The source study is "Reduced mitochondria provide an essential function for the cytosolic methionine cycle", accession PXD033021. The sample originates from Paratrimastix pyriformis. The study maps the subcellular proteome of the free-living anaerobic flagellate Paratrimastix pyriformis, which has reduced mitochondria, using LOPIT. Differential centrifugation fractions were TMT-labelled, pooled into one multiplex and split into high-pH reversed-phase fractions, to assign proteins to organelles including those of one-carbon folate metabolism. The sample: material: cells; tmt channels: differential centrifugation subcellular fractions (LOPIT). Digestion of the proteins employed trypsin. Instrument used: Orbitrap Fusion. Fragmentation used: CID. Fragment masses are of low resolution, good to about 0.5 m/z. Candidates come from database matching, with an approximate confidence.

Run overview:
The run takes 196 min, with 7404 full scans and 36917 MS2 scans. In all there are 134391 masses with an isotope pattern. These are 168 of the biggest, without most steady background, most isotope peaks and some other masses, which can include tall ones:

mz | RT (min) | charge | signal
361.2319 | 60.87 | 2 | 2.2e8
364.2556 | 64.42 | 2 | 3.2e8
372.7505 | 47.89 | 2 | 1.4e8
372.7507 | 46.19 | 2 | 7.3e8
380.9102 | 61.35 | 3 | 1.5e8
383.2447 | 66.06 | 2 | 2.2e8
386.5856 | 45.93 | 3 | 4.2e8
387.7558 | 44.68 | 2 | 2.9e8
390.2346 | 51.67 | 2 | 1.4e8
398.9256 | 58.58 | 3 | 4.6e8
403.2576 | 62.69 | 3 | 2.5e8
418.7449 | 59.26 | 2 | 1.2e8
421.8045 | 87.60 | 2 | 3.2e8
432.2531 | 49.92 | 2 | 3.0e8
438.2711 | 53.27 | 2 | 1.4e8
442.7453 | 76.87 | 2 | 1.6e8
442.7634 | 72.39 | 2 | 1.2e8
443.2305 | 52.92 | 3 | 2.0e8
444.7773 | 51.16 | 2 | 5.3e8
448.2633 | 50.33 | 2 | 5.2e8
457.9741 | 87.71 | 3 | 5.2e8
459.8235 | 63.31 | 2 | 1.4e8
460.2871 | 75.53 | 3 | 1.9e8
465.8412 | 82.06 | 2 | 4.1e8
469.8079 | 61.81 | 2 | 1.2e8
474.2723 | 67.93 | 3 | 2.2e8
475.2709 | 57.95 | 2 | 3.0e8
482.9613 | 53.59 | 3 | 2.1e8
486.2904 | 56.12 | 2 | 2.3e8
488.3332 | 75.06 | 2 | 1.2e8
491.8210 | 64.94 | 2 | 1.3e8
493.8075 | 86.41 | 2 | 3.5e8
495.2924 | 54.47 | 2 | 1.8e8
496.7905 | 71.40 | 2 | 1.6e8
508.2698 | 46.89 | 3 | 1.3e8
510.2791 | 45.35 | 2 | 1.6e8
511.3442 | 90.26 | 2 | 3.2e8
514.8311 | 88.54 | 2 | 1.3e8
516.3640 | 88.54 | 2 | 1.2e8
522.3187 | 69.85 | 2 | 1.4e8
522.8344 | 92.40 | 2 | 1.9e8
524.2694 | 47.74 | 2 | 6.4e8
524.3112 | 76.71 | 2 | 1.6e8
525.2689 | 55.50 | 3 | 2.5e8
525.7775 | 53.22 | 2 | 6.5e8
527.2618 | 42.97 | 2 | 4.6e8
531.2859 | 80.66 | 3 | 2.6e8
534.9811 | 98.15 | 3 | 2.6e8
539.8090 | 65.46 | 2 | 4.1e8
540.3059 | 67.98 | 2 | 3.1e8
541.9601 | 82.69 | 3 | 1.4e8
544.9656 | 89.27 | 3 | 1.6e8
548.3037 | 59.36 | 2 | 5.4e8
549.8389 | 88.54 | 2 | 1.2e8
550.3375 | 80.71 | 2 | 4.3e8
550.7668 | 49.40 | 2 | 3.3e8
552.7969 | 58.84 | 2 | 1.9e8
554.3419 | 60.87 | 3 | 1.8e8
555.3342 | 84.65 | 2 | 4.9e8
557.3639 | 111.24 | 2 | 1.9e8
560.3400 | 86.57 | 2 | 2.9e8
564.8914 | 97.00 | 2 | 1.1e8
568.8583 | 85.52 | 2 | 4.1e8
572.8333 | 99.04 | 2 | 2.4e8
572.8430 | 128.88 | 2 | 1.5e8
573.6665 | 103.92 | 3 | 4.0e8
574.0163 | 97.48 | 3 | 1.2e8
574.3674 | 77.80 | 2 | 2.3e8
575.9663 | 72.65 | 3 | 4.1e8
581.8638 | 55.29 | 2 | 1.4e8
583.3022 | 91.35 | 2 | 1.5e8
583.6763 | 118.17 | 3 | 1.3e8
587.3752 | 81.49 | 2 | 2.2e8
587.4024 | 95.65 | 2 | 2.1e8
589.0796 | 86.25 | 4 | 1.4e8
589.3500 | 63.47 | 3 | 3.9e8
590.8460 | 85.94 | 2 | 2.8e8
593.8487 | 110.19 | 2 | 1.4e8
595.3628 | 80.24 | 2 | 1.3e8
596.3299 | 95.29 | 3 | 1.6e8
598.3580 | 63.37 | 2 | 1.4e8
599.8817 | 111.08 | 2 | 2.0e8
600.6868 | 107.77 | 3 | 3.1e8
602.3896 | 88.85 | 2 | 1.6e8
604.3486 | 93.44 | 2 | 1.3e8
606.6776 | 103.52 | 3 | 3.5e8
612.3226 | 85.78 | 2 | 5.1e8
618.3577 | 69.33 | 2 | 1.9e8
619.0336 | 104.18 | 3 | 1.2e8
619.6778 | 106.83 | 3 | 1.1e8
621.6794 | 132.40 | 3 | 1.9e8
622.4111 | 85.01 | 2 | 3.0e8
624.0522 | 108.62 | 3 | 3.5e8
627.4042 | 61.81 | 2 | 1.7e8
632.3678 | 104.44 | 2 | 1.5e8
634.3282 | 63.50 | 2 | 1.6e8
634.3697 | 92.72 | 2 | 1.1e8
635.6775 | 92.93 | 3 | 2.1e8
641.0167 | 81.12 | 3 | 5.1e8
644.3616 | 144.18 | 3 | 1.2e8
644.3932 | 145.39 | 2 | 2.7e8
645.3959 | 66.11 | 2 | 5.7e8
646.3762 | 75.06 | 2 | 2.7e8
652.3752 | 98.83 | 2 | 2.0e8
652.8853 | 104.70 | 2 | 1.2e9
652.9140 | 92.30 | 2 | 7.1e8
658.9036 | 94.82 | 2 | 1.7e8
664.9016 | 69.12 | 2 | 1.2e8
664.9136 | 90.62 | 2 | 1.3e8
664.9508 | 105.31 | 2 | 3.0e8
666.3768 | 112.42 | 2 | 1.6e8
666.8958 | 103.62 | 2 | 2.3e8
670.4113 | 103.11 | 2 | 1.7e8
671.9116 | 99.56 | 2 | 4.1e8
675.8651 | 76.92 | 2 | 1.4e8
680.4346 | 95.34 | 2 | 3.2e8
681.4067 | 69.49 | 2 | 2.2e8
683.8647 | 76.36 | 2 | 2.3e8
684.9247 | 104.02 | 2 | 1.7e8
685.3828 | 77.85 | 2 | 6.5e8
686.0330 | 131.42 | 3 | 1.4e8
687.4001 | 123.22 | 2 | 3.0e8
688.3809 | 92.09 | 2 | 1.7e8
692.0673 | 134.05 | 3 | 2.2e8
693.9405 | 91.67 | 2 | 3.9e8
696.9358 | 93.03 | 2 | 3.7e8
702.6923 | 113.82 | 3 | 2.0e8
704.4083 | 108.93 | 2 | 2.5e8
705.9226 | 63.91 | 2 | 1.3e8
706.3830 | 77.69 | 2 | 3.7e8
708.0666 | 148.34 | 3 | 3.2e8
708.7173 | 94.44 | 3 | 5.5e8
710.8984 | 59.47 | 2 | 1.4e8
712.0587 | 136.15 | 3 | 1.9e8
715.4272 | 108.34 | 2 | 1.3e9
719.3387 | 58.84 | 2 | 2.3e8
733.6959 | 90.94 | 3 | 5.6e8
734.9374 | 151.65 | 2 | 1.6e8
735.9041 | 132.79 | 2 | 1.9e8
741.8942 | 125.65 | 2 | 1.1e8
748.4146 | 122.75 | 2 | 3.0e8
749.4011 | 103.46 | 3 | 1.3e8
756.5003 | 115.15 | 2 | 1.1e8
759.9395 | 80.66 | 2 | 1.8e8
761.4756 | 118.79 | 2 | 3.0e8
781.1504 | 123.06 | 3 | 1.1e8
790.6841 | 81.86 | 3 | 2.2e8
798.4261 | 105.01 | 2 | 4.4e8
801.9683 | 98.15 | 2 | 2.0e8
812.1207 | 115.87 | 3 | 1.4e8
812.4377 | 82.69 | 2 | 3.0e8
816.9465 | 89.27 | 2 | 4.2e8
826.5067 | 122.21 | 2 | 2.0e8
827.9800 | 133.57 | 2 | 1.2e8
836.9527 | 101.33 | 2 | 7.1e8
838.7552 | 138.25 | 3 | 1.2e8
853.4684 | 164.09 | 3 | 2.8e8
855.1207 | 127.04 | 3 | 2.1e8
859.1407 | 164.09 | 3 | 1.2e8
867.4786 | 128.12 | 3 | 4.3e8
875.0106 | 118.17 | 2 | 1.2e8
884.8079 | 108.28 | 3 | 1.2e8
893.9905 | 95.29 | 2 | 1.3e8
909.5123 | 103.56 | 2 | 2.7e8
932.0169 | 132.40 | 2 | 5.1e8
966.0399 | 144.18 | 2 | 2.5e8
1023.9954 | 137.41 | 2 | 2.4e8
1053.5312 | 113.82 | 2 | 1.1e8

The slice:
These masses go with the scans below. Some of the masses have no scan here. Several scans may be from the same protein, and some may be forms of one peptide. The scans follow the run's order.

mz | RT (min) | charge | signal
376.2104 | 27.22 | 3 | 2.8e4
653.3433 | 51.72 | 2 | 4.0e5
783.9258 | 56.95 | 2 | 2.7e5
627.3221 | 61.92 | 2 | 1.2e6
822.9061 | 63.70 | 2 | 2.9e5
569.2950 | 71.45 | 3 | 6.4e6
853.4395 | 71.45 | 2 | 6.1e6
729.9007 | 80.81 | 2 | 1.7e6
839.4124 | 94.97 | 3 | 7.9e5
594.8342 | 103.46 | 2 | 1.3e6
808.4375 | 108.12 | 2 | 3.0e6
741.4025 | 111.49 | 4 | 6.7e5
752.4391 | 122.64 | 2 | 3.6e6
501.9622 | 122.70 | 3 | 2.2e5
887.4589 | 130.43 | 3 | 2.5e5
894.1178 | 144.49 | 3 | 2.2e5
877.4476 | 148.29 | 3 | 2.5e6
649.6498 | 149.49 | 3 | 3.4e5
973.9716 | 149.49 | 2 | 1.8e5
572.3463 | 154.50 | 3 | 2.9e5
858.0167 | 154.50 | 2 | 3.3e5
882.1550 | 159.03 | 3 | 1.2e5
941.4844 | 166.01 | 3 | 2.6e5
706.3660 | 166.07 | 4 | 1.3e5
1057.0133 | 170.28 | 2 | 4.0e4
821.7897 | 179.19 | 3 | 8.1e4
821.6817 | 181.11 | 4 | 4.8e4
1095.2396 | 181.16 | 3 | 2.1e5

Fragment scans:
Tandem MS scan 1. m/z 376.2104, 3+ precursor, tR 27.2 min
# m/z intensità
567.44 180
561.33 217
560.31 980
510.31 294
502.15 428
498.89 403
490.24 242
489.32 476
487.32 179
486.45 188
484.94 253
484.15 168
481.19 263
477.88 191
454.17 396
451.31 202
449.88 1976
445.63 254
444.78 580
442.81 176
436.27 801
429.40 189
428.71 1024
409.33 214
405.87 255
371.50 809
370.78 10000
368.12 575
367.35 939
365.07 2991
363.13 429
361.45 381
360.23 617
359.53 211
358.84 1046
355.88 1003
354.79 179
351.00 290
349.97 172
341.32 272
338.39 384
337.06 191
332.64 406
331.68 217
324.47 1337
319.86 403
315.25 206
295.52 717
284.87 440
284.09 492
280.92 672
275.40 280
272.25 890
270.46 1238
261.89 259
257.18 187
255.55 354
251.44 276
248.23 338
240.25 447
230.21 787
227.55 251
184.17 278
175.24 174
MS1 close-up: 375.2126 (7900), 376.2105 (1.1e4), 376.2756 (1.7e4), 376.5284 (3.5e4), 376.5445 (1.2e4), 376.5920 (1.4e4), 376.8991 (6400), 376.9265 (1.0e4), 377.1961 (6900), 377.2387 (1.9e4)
Peptide call: [TMT6plex]-HSLAEGQR (prob. 0.50); or other (prob. 0.50)
Source protein: Uncharacterized protein (PAPYR_7850, A0ABQ8UG30), if the peptide is right
Annotated peaks: 360.23 y3; 367.35 b1; 436.27 b2-H2O; 489.32 y4; 560.31 y5; 561.33 y5 iso1

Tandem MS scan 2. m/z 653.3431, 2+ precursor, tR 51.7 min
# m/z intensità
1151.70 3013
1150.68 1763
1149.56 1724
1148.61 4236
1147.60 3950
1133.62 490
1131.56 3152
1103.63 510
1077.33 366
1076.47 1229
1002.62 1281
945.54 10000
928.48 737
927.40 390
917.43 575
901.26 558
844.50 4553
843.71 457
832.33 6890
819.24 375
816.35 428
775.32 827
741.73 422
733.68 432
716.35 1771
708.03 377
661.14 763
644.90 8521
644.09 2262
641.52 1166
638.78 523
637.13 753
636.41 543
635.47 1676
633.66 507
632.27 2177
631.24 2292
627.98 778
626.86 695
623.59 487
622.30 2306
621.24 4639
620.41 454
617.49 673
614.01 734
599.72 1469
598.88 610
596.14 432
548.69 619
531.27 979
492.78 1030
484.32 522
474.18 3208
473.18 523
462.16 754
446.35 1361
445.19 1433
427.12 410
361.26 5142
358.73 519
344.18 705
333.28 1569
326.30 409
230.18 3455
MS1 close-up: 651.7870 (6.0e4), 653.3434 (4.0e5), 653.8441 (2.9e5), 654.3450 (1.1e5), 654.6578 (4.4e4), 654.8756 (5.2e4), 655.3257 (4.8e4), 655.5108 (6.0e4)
Peptide call: no reliable match

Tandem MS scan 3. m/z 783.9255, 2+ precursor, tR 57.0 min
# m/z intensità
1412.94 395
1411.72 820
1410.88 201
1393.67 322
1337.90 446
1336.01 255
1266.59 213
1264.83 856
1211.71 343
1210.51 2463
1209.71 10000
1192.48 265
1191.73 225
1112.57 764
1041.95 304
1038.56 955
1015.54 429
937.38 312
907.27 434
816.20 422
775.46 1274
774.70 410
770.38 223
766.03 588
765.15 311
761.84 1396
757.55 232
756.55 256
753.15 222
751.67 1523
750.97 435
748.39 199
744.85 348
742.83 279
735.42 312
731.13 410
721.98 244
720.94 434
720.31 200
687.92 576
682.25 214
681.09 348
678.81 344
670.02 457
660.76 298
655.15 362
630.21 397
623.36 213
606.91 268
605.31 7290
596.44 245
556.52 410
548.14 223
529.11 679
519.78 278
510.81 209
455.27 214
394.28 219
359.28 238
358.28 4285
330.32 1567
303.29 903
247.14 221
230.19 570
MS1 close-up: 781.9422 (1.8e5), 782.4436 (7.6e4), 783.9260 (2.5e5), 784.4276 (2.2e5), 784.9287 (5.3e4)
Peptide call: [TMT6plex]-QPPAGASVTPEAGR (prob. 0.99)
Source protein: Cleavage and polyadenylation specificity factor 73 (PAPYR_7461, A0ABQ8UFM2)
Annotated peaks: 303.29 y3; 330.32 a1; 358.28 b1; 359.28 b1 iso1; 455.27 b2; 529.11 y5; 605.31 y13(2+) or b4-H2O; 623.36 b4; 630.21 y6; 751.67 b6; 937.38 b8; 1015.54 y11; 1038.56 b9; 1112.57 y12; 1191.73 y13-H2O; 1209.71 y13; 1210.51 y13 iso1; 1264.83 b11

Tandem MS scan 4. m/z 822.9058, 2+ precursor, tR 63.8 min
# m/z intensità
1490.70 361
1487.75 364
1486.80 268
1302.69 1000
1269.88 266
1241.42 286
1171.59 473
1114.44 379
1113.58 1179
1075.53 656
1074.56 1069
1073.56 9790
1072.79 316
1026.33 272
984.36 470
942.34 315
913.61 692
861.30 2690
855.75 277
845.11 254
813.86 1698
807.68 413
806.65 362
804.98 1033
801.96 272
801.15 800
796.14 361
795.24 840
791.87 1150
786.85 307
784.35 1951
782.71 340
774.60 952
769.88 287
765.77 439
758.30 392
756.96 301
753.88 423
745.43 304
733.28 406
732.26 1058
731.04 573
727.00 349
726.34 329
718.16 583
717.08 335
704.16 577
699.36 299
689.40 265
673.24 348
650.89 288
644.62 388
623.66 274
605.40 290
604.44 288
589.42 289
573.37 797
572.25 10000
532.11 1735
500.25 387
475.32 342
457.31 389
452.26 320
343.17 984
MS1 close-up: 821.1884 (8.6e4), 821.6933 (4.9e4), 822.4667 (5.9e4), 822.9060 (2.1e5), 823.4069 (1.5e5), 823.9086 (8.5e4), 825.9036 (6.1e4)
Peptide call: [TMT6plex]-LGGDPDEAEGAAGTR (prob. 0.99)
Source protein: Uncharacterized protein (PAPYR_7850, A0ABQ8UG30)
Annotated peaks: 343.17 b1; 475.32 y5; 532.11 y6; 572.25 b4; 573.37 b4 iso1; 732.26 y8; 733.28 y8 iso1; 784.35 b6; 813.86 p-H2O(2+); 861.30 y9; 984.36 b8; 1073.56 y11; 1074.56 y11 iso1; 1113.58 b9; 1114.44 b9 iso1; 1241.42 b11; 1302.69 y14

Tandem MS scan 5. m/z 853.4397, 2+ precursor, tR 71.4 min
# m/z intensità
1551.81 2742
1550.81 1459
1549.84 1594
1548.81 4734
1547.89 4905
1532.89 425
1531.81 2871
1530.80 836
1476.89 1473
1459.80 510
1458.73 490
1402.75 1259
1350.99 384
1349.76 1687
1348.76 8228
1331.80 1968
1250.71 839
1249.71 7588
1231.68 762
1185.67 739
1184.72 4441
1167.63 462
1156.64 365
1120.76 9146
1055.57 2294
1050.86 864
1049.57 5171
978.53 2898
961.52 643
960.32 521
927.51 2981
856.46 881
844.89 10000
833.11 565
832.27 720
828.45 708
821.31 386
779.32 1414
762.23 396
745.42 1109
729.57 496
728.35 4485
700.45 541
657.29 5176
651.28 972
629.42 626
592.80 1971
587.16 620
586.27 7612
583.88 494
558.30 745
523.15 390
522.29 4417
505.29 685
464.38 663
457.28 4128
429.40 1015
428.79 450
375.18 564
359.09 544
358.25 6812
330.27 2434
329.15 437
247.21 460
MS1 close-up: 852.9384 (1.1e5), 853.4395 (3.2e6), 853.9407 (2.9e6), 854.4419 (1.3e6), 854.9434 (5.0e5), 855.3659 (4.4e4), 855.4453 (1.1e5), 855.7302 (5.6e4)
Peptide call: [TMT6plex]-QVEAAQAQEFAER (prob. 0.99)
Source protein: Ras-related protein Rab-1A (PAPYR_3718, A0ABQ8UNY9)
Annotated peaks: 330.27 a1; 358.25 b1; 359.09 b1 iso1; 375.18 y3; 429.40 a2; 457.28 b2; 505.29 y4-NH3; 522.29 y4; 523.15 y4 iso1; 558.30 a3; 586.27 b3; 587.16 b3 iso1; 629.42 a4; 651.28 y5; 657.29 b4; 700.45 a5; 728.35 b5; 762.23 y6-NH3; 779.32 y6; 828.45 a6; 844.89 p-H2O(2+); 856.46 b6; 927.51 b7; 961.52 y8-NH3; 978.53 y8; 1049.57 y9; 1055.57 b8; 1120.76 y10; 1156.64 a9; 1167.63 b9-NH3; 1184.72 b9; 1185.67 b9 iso1; 1231.68 y11-H2O; 1249.71 y11; 1250.71 y11 iso1; 1331.80 b10; 1348.76 y12; 1349.76 y12 iso1; 1402.75 b11; 1531.81 b12; 1532.89 b12 iso1

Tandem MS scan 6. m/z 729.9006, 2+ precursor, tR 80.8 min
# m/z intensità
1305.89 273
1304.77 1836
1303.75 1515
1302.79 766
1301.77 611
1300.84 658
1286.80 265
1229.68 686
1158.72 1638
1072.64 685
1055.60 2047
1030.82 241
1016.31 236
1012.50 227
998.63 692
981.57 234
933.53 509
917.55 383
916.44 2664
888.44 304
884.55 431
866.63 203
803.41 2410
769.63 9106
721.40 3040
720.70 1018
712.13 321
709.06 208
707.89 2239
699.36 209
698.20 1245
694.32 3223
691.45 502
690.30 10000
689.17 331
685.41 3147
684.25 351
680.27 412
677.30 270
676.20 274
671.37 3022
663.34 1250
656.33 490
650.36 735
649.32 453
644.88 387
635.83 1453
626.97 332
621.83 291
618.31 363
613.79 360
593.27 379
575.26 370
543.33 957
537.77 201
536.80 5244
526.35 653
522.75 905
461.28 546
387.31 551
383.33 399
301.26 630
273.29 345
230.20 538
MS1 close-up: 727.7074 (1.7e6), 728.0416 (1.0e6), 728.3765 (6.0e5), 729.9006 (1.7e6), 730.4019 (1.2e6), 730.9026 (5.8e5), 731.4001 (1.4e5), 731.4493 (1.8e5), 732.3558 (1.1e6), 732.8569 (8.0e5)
Peptide call: [TMT6plex]-AC[Carbamidomethyl]NDLIRPTVA (prob. 0.99)
Source protein: Nascent polypeptide-associated complex subunit alpha-like UBA domain-containing protein (PAPYR_12825, A0ABQ8U4Z5)
Annotated peaks: 273.29 a1; 301.26 b1; 387.31 y4; 461.28 b2; 526.35 y5-NH3; 536.80 b7(2+); 543.33 y5; 575.26 b3; 635.83 b9(2+); 685.41 b10(2+); 690.30 b4; 691.45 b4 iso1; 720.70 p-H2O(2+); 769.63 y7; 803.41 b5; 866.63 y8-H2O; 884.55 y8; 916.44 b6; 917.55 b6 iso1; 981.57 y9-NH3; 998.63 y9; 1055.60 b7-NH3; 1072.64 b7; 1158.72 y10

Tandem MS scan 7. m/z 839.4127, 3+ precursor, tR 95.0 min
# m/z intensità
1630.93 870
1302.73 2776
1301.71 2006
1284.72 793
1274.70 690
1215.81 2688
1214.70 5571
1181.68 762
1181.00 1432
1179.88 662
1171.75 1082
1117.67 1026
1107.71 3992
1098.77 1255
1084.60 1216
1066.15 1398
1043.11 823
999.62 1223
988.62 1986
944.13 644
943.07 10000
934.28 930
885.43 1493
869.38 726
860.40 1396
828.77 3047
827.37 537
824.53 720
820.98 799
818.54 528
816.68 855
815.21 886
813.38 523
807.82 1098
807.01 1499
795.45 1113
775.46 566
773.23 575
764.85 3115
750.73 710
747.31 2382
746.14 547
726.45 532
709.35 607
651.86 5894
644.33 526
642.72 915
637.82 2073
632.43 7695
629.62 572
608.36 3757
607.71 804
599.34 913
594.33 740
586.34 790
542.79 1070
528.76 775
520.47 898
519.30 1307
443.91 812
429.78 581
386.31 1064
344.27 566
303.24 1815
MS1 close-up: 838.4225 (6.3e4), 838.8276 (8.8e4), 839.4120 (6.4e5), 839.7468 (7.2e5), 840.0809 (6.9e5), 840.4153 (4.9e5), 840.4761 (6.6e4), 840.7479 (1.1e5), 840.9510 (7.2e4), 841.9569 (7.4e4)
Peptide call: [TMT6plex]-RPGWC[Carbamidomethyl]PTMSPEQIDLSEQR (prob. 0.99)
Source protein: GTPase LSG1-2 (PAPYR_4945, A0ABQ8UIU6)
Annotated peaks: 303.24 y2; 386.31 b1; 443.91 b5(2+); 519.30 y4; 542.79 b7(2+); 632.43 y5; 726.45 b4; 747.31 y6; 764.85 b11(2+); 807.01 y14-H2O(2+); 828.77 b12(2+); 860.40 y7; 885.43 b13(2+); 934.28 b14-H2O(2+); 943.07 b14(2+); 988.62 y8; 999.62 b15(2+); 1043.11 b16(2+); 1066.15 y18(2+); 1084.60 b7; 1098.77 b17-H2O(2+); 1107.71 b17(2+); 1117.67 y9; 1171.75 b18(2+); 1214.70 y10; 1215.81 y10 iso1; 1301.71 y11; 1302.73 b9; 1630.93 y14

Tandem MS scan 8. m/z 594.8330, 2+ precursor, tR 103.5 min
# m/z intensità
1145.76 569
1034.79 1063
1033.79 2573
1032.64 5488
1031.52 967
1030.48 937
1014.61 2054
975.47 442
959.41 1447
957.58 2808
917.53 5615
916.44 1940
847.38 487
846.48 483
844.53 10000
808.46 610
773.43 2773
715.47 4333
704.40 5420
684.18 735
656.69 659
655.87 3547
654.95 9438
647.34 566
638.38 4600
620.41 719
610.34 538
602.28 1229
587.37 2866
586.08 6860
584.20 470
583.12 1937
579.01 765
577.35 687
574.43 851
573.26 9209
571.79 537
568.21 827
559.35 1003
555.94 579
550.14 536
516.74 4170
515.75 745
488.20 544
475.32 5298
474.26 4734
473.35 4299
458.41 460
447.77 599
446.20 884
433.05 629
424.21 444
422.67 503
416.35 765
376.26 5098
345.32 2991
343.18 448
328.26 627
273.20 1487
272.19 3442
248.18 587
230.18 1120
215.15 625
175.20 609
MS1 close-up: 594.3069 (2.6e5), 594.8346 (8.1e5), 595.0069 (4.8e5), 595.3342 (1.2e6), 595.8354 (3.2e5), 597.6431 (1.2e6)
Peptide call: [TMT6plex]-DEIWALGR (prob. 0.99)
Source protein: RWD domain-containing protein (PAPYR_9082, A0ABQ8UAU0)
Annotated peaks: 175.20 y1; 215.15 y2-NH3; 328.26 y3-NH3; 345.32 y3 or b1; 416.35 y4; 446.20 a2; 474.26 b2; 559.35 a3; 586.08 p-H2O(2+); 587.37 b3; 602.28 y5; 715.47 y6; 773.43 b4; 844.53 y7; 957.58 b6; 1014.61 b7

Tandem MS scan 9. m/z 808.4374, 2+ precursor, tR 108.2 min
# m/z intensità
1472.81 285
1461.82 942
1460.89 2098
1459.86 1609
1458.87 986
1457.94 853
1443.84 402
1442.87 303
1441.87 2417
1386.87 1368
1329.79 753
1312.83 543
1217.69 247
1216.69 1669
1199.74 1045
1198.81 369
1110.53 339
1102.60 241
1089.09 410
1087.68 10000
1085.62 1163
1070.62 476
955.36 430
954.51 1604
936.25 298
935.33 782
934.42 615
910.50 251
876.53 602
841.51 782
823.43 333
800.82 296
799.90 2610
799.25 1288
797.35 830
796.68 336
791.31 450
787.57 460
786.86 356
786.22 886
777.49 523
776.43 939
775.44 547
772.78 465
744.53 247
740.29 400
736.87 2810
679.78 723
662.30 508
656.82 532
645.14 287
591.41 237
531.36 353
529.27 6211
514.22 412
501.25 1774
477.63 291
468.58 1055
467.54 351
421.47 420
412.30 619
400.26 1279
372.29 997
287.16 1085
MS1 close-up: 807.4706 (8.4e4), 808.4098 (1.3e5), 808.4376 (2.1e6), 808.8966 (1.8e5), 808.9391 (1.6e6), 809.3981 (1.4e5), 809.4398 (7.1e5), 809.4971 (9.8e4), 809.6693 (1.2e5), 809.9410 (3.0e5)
Peptide call: [TMT6plex]-GLEPNTLMNLER (prob. 0.99)
Source protein: inositol-3-phosphate synthase (PAPYR_1227, A0ABQ8USF5)
Annotated peaks: 287.16 b1; 372.29 a2; 400.26 b2; 501.25 a3; 514.22 y4-NH3; 529.27 b3; 531.36 y4; 662.30 y5; 740.29 b5; 775.44 y6; 799.25 p-H2O(2+); 823.43 b6-H2O; 841.51 b6; 876.53 y7; 954.51 b7; 955.36 b7 iso1; 1070.62 y9-NH3; 1085.62 b8; 1087.68 y9; 1199.74 b9; 1216.69 y10; 1217.69 y10 iso1; 1312.83 b10; 1329.79 y11; 1441.87 b11; 1442.87 b11 iso1

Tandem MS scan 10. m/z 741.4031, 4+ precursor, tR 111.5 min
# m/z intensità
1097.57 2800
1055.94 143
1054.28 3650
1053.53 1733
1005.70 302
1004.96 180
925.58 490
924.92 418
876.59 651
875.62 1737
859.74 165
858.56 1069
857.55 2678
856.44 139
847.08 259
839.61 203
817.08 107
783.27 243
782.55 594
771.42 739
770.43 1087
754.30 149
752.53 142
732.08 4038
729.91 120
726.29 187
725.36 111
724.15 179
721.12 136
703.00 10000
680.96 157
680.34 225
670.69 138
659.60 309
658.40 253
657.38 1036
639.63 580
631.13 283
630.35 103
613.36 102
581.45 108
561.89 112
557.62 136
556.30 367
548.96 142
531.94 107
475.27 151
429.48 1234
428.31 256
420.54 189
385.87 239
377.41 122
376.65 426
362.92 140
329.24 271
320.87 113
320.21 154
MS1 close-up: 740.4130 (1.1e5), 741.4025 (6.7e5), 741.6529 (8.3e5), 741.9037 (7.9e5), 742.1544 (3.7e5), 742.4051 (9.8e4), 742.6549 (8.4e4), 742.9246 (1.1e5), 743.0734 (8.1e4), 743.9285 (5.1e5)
Peptide call: [TMT6plex]-VVQTISPC[Carbamidomethyl]VGEGFVVVDK[TMT6plex]DYHR (prob. 0.99)
Source protein: 2'-5' RNA ligase (PAPYR_8858, A0ABQ8UF59)
Annotated peaks: 329.24 b1; 428.31 b2; 429.48 b6(2+); 556.30 b3; 657.38 b4; 658.40 b4 iso1; 680.34 y9(2+); 703.00 y16(3+); 732.08 y17(3+); 770.43 b5; 782.55 y11(2+); 847.08 y12(2+); 857.55 b6; 858.56 b6 iso1; 875.62 y13(2+); 924.92 y14(2+); 1053.53 y16(2+)

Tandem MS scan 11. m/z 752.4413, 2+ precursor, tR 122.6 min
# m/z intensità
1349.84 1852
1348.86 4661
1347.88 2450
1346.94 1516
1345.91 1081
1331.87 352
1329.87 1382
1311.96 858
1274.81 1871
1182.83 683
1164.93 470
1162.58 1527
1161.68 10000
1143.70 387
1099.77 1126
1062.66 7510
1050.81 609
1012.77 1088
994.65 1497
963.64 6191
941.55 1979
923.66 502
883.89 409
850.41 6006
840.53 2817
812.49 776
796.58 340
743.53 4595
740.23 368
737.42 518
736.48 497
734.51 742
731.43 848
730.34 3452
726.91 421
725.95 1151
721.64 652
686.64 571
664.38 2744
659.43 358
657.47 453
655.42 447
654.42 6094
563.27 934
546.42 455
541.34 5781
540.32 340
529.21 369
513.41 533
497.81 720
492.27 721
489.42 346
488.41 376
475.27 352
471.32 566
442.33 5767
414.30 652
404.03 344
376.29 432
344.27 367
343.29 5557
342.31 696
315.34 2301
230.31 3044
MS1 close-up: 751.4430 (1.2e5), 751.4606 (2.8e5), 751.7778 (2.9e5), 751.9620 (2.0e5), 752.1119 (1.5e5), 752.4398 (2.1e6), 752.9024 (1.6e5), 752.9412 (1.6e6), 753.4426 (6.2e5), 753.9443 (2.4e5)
Peptide call: [TMT6plex]-IVVLWTASTER (prob. 0.99)
Source protein: inositol-3-phosphate synthase (PAPYR_1227, A0ABQ8USF5)
Annotated peaks: 315.34 a1; 343.29 b1; 414.30 a2; 442.33 b2; 475.27 y4-NH3; 492.27 y4; 513.41 a3; 541.34 b3; 546.42 y5-NH3; 563.27 y5; 654.42 b4; 655.42 b4 iso1; 664.38 y6; 743.53 p-H2O(2+); 812.49 a5; 840.53 b5; 850.41 y7; 923.66 b6-H2O; 941.55 b6; 963.64 y8; 994.65 b7-H2O; 1012.77 b7; 1062.66 y9; 1099.77 b8; 1143.70 y10-H2O; 1161.68 y10; 1162.58 y10 iso1; 1182.83 b9-H2O; 1311.96 b10-H2O; 1329.87 b10

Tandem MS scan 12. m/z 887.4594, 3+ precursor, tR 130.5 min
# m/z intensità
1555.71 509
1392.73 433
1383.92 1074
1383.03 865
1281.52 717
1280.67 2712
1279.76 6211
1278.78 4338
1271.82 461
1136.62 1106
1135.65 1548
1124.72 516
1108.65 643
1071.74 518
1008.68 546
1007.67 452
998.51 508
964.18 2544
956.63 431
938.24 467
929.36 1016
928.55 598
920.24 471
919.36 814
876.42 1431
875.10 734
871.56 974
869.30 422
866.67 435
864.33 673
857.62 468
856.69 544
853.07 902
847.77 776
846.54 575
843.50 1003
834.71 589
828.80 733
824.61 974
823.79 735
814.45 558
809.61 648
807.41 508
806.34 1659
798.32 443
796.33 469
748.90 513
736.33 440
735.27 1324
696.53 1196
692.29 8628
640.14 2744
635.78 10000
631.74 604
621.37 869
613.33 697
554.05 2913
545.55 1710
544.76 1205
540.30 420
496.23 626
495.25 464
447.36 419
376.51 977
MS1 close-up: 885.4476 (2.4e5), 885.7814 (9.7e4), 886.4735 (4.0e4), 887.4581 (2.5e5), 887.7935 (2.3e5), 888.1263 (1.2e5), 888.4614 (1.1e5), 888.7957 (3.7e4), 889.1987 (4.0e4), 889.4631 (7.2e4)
Peptide call: [TMT6plex]-HM[Oxidation]VPLPSVYIPDFIASEQSER (prob. 0.99)
Source protein: inositol-3-phosphate synthase (PAPYR_1227, A0ABQ8USF5)
Annotated peaks: 496.23 b2-H2O; 554.05 b8(2+); 613.33 b3; 635.78 b9(2+); 640.14 y11(2+); 692.29 b10(2+); 696.53 y12(2+); 735.27 y6; 736.33 y6 iso1; 798.32 b12(2+); 806.34 y7; 807.41 y7 iso1; 1007.67 b7; 1071.74 b17(2+); 1135.65 b18(2+); 1278.78 y11; 1383.03 b10

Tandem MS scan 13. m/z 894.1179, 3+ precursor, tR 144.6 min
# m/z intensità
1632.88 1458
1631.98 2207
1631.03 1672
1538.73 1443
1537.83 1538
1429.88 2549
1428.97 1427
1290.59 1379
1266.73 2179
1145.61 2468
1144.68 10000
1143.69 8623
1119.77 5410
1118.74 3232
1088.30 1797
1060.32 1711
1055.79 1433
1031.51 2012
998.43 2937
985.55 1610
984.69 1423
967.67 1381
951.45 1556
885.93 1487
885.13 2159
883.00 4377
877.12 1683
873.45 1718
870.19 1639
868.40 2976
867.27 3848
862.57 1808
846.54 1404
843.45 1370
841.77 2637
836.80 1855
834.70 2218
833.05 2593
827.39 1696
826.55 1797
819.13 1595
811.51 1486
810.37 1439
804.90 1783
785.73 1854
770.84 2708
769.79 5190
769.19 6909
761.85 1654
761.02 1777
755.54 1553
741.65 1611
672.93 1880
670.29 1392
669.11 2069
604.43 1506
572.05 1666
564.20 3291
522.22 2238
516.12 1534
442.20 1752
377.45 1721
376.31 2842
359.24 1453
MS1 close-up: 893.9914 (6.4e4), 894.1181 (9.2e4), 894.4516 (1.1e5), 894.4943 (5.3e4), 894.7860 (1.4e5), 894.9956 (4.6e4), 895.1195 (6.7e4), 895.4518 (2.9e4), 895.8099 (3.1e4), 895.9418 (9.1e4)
Peptide call: [TMT6plex]-AYYQQFLPQNSLMGDMGMK[TMT6plex] (prob. 0.90)
Source protein: U1-C C2H2-type zinc finger domain-containing protein (PAPYR_3981, A0ABQ8UQD5)
Annotated peaks: 359.24 y1-NH3; 376.31 y1; 564.20 y3; 769.19 y12(2+); 785.73 b11(2+); 810.37 y5; 833.05 b12-H2O(2+); 841.77 b12(2+); 867.27 y6; 984.69 b15-H2O(2+); 998.43 y7; 1143.69 b7; 1537.83 y12; 1538.73 y12 iso1

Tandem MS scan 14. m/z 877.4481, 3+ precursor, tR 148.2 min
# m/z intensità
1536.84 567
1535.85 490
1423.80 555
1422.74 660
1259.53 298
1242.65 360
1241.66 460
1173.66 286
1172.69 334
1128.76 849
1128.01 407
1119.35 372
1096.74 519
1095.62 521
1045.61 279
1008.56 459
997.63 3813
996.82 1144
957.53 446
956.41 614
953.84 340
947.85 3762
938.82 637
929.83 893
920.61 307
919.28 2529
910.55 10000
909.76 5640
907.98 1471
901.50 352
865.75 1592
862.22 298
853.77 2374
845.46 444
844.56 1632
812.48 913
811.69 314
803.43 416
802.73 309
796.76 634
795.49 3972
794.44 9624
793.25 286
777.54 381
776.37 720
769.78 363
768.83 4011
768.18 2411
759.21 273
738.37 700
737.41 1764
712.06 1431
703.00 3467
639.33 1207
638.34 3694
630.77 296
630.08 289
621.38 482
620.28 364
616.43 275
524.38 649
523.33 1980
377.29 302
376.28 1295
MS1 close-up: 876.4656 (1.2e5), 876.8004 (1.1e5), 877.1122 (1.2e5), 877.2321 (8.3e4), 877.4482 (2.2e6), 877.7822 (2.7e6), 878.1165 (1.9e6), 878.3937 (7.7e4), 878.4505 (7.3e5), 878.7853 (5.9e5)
Peptide call: [TMT6plex]-FADETYTDSYISTIGVDFK[TMT6plex] (prob. 0.99)
Source protein: Ras-related protein Rab-1A (PAPYR_3718, A0ABQ8UNY9)
Annotated peaks: 376.28 y1; 523.33 y2; 524.38 y2 iso1; 620.28 y3-H2O; 638.34 y3; 639.33 y3 iso1; 703.00 b10-H2O(2+); 712.06 b10(2+); 737.41 y4; 738.37 y4 iso1; 768.83 b11(2+); 793.25 b5; 794.44 y5; 795.49 y5 iso1; 853.77 b13-H2O(2+) or b13-NH3(2+); 919.28 b14(2+) or y14(2+); 947.85 b15(2+); 956.41 b6; 957.53 b6 iso1; 996.82 b16(2+); 1008.56 y7; 1045.61 b17-H2O(2+); 1095.62 y8; 1259.53 b9; 1422.74 b10; 1423.80 b10 iso1; 1535.85 b11; 1536.84 b11 iso1

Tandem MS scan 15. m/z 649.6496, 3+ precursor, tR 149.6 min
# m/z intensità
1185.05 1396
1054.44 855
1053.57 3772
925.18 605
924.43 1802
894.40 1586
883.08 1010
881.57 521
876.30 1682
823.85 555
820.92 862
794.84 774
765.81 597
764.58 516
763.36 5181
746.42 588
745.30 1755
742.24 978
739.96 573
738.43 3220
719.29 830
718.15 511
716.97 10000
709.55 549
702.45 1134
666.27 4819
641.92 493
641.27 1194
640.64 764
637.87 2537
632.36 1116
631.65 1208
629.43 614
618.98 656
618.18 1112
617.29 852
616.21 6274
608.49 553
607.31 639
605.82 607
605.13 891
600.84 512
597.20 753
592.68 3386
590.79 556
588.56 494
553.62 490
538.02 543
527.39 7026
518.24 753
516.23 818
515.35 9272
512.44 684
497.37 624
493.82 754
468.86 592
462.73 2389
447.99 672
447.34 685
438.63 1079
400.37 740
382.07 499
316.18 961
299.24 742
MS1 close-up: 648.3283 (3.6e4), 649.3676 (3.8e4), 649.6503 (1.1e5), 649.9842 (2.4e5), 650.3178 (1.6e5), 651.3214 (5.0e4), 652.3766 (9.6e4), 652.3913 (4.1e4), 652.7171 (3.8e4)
Peptide call: [TMT6plex]-YTLMWEMFTPENR (prob. 0.99)
Source protein: 2'-5' RNA ligase (PAPYR_8858, A0ABQ8UF59)
Annotated peaks: 462.73 b5(2+); 512.44 y8(2+); 515.35 y4; 516.23 y4 iso1; 518.24 b6-H2O(2+); 527.39 b6(2+); 592.68 b7(2+); 605.13 y9(2+); 607.31 b3; 616.21 y5; 617.29 y5 iso1; 666.27 b8(2+); 716.97 b9(2+); 738.43 b4; 763.36 y6; 820.92 b11-H2O(2+); 894.40 y7; 924.43 b5; 1053.57 b6; 1054.44 b6 iso1

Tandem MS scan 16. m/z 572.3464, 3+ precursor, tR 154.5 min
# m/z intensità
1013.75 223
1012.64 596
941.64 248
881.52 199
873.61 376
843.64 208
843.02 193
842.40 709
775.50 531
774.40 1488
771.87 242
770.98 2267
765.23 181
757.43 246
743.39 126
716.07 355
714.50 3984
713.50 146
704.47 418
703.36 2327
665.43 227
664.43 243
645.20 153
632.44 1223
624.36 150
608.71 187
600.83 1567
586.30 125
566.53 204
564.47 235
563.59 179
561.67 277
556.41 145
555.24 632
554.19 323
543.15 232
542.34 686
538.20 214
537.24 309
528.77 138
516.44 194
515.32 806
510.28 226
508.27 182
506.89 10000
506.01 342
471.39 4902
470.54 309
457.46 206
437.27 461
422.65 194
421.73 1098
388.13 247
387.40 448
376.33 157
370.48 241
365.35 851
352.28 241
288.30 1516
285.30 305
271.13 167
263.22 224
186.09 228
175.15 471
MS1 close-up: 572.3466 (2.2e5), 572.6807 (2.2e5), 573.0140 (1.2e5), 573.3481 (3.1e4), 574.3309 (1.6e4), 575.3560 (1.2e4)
Peptide call: [TMT6plex]-LFAAPLVAMGQVIR (prob. 0.99)
Source protein: Solute carrier family 50 (Sugar transporter) (PAPYR_9758, A0ABQ8UBM5)
Annotated peaks: 175.15 y1; 288.30 y2; 352.28 y6(2+); 365.35 b5(2+); 387.40 y3; 421.73 b6(2+); 437.27 y8(2+); 471.39 b7(2+); 506.89 b8(2+); 515.32 y4; 516.44 y4 iso1; 542.34 y10(2+); 600.83 b10(2+); 632.44 b4; 703.36 y6; 704.47 y6 iso1; 714.50 b12(2+); 757.43 y7-NH3; 770.98 b13(2+); 774.40 y7; 775.50 y7 iso1; 842.40 b6; 873.61 y8; 941.64 b7; 1012.64 b8; 1013.75 b8 iso1

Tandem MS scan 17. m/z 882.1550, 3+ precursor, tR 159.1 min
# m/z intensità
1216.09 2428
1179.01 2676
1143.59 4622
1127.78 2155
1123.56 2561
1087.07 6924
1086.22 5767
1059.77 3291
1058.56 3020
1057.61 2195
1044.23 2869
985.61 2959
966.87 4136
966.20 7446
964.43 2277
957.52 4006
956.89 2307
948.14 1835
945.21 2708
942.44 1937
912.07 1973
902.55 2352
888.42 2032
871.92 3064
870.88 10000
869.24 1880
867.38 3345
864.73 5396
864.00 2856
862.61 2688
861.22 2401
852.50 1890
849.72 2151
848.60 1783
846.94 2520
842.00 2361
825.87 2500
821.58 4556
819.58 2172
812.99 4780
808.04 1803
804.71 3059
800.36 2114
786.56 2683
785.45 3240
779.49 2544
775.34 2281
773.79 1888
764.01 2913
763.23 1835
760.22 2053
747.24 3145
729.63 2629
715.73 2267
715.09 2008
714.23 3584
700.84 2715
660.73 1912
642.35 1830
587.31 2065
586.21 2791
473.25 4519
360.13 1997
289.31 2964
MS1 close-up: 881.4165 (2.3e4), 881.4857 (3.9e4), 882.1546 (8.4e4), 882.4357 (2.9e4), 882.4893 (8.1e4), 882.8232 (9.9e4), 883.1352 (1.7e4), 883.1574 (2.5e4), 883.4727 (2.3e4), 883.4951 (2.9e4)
Peptide call: [TMT6plex]-LGLMMIGLGGNNGTTVTAQILANR (prob. 0.99)
Source protein: inositol-3-phosphate synthase (PAPYR_1227, A0ABQ8USF5)
Annotated peaks: 289.31 y2; 360.13 y3; 473.25 y4; 586.21 y5; 700.84 b12(2+); 714.23 y6; 715.09 y6 iso1; 729.63 b13(2+); 775.34 b5; 785.45 y7; 821.58 b15-H2O(2+); 888.42 b6; 966.20 b18(2+); 985.61 y9; 1058.56 b8; 1087.07 b20(2+); 1123.56 y22(2+); 1143.59 b21(2+); 1179.01 b22(2+)

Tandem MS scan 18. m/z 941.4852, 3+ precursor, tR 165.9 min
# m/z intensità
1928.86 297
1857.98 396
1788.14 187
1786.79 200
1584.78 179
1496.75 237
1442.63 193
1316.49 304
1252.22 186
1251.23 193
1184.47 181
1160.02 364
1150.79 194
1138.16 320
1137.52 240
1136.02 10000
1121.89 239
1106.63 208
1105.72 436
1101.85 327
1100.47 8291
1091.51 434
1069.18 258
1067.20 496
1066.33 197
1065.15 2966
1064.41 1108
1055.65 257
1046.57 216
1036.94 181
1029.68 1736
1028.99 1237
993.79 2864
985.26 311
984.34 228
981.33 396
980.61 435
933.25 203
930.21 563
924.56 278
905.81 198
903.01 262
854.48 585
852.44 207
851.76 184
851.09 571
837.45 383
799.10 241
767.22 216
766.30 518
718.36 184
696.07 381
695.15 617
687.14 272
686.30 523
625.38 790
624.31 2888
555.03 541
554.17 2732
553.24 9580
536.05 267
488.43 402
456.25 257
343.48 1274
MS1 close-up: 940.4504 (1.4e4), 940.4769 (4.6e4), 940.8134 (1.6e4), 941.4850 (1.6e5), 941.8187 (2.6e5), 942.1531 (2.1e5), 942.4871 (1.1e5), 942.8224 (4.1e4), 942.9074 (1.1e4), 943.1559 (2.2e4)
Peptide call: [TMT6plex]-IPFVFFSGQDEVDQFAAAAPPPSR (prob. 0.99)
Source protein: GTPase LSG1-2 (PAPYR_4945, A0ABQ8UIU6)
Annotated peaks: 343.48 b4(2+) or b1; 456.25 y4; 553.24 y5; 554.17 y5 iso1; 624.31 y6; 625.38 y6 iso1; 686.30 b4; 687.14 b4 iso1; 695.15 y7; 766.30 y8; 767.22 y8 iso1; 837.45 y9; 980.61 b6; 993.79 b15(2+); 1028.99 b16(2+); 1055.65 b17-H2O(2+); 1064.41 b17(2+); 1069.18 y20(2+); 1100.47 b18(2+); 1136.02 b19(2+); 1496.75 b11

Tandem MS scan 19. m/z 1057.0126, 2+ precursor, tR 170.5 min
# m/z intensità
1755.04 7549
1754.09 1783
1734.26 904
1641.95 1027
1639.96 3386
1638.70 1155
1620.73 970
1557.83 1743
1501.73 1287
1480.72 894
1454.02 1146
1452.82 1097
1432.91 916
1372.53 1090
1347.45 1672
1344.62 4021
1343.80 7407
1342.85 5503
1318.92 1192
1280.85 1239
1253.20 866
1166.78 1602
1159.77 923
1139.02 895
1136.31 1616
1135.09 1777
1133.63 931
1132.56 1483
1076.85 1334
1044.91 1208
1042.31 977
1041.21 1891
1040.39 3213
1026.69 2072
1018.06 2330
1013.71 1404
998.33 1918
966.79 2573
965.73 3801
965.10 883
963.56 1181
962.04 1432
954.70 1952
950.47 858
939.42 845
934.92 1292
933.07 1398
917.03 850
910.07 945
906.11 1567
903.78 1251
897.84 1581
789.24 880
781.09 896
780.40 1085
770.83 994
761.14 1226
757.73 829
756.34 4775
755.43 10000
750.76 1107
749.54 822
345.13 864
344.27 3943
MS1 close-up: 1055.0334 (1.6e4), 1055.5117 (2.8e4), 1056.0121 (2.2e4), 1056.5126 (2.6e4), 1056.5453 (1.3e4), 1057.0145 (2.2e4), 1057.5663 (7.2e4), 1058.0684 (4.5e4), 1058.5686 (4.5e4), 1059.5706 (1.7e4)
Peptide call: none found

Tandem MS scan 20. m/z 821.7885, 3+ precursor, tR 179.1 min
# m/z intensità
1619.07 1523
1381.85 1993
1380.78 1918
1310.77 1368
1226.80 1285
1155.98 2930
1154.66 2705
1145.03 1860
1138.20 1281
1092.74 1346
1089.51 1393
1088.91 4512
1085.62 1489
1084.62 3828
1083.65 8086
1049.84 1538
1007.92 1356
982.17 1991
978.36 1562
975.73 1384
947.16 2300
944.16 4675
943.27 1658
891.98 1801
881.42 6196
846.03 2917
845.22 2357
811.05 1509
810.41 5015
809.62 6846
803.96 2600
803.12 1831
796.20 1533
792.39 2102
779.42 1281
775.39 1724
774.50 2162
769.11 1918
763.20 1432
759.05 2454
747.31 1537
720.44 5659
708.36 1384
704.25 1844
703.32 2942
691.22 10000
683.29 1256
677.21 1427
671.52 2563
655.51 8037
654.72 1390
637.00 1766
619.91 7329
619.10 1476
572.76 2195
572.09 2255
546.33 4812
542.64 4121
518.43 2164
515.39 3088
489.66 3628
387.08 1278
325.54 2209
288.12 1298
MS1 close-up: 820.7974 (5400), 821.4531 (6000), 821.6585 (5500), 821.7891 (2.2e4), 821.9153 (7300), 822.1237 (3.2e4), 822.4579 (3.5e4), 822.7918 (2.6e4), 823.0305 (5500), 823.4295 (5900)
Against scan 16, this peptide measures about 748.33 Da heavier. The peaks in common include that scan's y2, y3, y4, y6, y7 and y10(2+). Shifted by that mass, divided by the ion's charge: scan 16's b4 to 1380.78 (b12 here), b6(2+) to 796.20 (b14(2+) here), b8(2+) to 881.42 (b16(2+) here), b12(2+) to 1088.91 (b20(2+) here), b13(2+) to 1145.03 (b21(2+) here).
Peptide call: [TMT6plex]-M[Oxidation]AMAGSIALFAAPLVAMGQVIR (prob. 0.55); or [TMT6plex]-MAM[Oxidation]AGSIALFAAPLVAMGQVIR (prob. 0.35)
Too few site-determining ions to place the modification firmly.
Source protein: Solute carrier family 50 (Sugar transporter) (PAPYR_9758, A0ABQ8UBM5)
Annotated peaks, assuming the first: 288.12 y2; 387.08 y3; 515.39 y4; 542.64 y10(2+); 546.33 b9(2+); 572.09 y5; 619.91 b10(2+); 655.51 b11(2+); 691.22 b12(2+); 703.32 y6; 774.50 y7; 779.42 y15(2+); 796.20 b14(2+); 881.42 b16(2+); 943.27 y19(2+); 978.36 b8; 1083.65 y10; 1084.62 y10 iso1; 1088.91 b20(2+); 1145.03 b21(2+); 1154.66 y11; 1380.78 b12; 1381.85 b12 iso1

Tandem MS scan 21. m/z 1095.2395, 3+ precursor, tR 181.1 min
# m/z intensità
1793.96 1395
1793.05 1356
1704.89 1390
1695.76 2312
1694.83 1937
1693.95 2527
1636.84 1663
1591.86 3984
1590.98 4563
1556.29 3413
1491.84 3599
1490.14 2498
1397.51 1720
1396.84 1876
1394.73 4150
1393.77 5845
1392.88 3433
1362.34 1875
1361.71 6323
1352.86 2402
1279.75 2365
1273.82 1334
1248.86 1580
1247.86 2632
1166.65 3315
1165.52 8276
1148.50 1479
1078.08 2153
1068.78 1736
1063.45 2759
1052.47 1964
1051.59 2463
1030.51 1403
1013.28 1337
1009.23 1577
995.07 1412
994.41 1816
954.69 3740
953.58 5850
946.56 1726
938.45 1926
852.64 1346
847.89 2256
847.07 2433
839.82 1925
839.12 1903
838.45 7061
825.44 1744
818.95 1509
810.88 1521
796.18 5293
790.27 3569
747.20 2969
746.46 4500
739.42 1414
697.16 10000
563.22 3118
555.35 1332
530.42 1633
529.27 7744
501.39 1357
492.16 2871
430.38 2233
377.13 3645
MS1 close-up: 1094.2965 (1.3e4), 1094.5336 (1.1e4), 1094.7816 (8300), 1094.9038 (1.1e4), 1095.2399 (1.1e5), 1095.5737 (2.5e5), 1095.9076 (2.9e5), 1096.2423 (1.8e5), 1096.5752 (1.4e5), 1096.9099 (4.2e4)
Peptide call: [TMT6plex]-SLVPLVDPTQIVVGGWDINNM[Oxidation]NLADAMR (prob. 0.99)
Source protein: inositol-3-phosphate synthase (PAPYR_1227, A0ABQ8USF5)
Annotated peaks: 377.13 y3; 430.38 b2; 492.16 y4; 501.39 a3; 529.27 b3; 530.42 b3 iso1; 563.22 y5; 697.16 y12(2+) or b11(2+); 739.42 b5; 746.46 b12(2+); 790.27 y7; 796.18 b13(2+); 818.95 y14(2+); 838.45 b6; 953.58 b7; 954.69 b7 iso1; 1148.50 y10-NH3; 1165.52 y10; 1166.65 y10 iso1; 1247.86 b21(2+); 1279.75 b10; 1361.71 b23(2+); 1392.88 b11; 1393.77 y12; 1394.73 y12 iso1; 1396.84 b24(2+); 1490.14 b26(2+); 1491.84 b12; 1590.98 b13; 1591.86 b13 iso1; 1704.89 b15

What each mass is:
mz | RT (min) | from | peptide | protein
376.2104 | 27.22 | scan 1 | [TMT6plex]-HSLAEGQR (only a guess) | Uncharacterized protein (A0ABQ8UG30), if the peptide is right
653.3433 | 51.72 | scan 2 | no label | -
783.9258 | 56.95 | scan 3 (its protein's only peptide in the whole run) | [TMT6plex]-QPPAGASVTPEAGR | Cleavage and polyadenylation specificity factor 73 (A0ABQ8UFM2) (rests on one peptide)
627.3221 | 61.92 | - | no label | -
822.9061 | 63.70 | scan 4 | [TMT6plex]-LGGDPDEAEGAAGTR | Uncharacterized protein (A0ABQ8UG30)
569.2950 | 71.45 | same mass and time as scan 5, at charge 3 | [TMT6plex]-QVEAAQAQEFAER | Ras-related protein Rab-1A (A0ABQ8UNY9)
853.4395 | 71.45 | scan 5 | [TMT6plex]-QVEAAQAQEFAER | Ras-related protein Rab-1A (A0ABQ8UNY9)
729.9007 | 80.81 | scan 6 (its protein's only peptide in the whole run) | [TMT6plex]-AC[Carbamidomethyl]NDLIRPTVA | Nascent polypeptide-associated complex subunit alpha-like UBA domain-containing protein (A0ABQ8U4Z5) (rests on one peptide)
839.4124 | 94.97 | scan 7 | [TMT6plex]-RPGWC[Carbamidomethyl]PTMSPEQIDLSEQR | GTPase LSG1-2 (A0ABQ8UIU6)
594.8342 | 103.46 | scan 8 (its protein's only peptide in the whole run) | [TMT6plex]-DEIWALGR | RWD domain-containing protein (A0ABQ8UAU0) (rests on one peptide)
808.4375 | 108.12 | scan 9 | [TMT6plex]-GLEPNTLMNLER | inositol-3-phosphate synthase (A0ABQ8USF5)
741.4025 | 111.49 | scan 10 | [TMT6plex]-VVQTISPC[Carbamidomethyl]VGEGFVVVDK[TMT6plex]DYHR | 2'-5' RNA ligase (A0ABQ8UF59)
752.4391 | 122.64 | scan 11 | [TMT6plex]-IVVLWTASTER | inositol-3-phosphate synthase (A0ABQ8USF5)
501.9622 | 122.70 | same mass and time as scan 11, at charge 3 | [TMT6plex]-IVVLWTASTER | inositol-3-phosphate synthase (A0ABQ8USF5)
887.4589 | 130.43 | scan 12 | [TMT6plex]-HM[Oxidation]VPLPSVYIPDFIASEQSER | inositol-3-phosphate synthase (A0ABQ8USF5)
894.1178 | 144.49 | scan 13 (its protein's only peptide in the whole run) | [TMT6plex]-AYYQQFLPQNSLMGDMGMK[TMT6plex] | U1-C C2H2-type zinc finger domain-containing protein (A0ABQ8UQD5) (rests on one peptide)
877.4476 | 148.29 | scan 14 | [TMT6plex]-FADETYTDSYISTIGVDFK[TMT6plex] | Ras-related protein Rab-1A (A0ABQ8UNY9)
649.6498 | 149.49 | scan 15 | [TMT6plex]-YTLMWEMFTPENR | 2'-5' RNA ligase (A0ABQ8UF59)
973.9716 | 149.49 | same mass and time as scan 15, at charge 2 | [TMT6plex]-YTLMWEMFTPENR | 2'-5' RNA ligase (A0ABQ8UF59)
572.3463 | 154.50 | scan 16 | [TMT6plex]-LFAAPLVAMGQVIR | Solute carrier family 50 (Sugar transporter) (A0ABQ8UBM5)
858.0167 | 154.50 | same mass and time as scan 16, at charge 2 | [TMT6plex]-LFAAPLVAMGQVIR | Solute carrier family 50 (Sugar transporter) (A0ABQ8UBM5)
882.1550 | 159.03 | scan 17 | [TMT6plex]-LGLMMIGLGGNNGTTVTAQILANR | inositol-3-phosphate synthase (A0ABQ8USF5)
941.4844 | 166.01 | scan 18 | [TMT6plex]-IPFVFFSGQDEVDQFAAAAPPPSR | GTPase LSG1-2 (A0ABQ8UIU6)
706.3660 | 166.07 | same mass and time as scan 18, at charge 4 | [TMT6plex]-IPFVFFSGQDEVDQFAAAAPPPSR | GTPase LSG1-2 (A0ABQ8UIU6)
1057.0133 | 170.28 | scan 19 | no label | -
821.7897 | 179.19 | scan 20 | [TMT6plex]-M[Oxidation]AMAGSIALFAAPLVAMGQVIR (site uncertain) | Solute carrier family 50 (Sugar transporter) (A0ABQ8UBM5)
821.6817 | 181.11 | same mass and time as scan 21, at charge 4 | [TMT6plex]-SLVPLVDPTQIVVGGWDINNM[Oxidation]NLADAMR | inositol-3-phosphate synthase (A0ABQ8USF5)
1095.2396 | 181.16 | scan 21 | [TMT6plex]-SLVPLVDPTQIVVGGWDINNM[Oxidation]NLADAMR | inositol-3-phosphate synthase (A0ABQ8USF5)

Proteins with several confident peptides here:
- Scans 5 and 14: 2 peptides of Ras-related protein Rab-1A (PAPYR_3718, A0ABQ8UNY9). These scans cover residues 27-45 and 129-141 of its 201 residues.
- Scans 7 and 18: 2 peptides of GTPase LSG1-2 (PAPYR_4945, A0ABQ8UIU6). These scans cover residues 108-126 and 287-310 of its 786 residues.
- Scans 9, 11, 12, 17 and 21: 5 peptides of inositol-3-phosphate synthase (PAPYR_1227, A0ABQ8USF5). These scans cover residues 56-79, 121-148, 167-187, 221-231 and 501-512 of its 530 residues.
- Scans 10 and 15: 2 peptides of 2'-5' RNA ligase (PAPYR_8858, A0ABQ8UF59). These scans cover residues 199-211 and 277-298 of its 570 residues.
- Scans 16 and 20: 2 peptides of Solute carrier family 50 (Sugar transporter) (PAPYR_9758, A0ABQ8UBM5). These scans cover residues 147-168 of its 269 residues.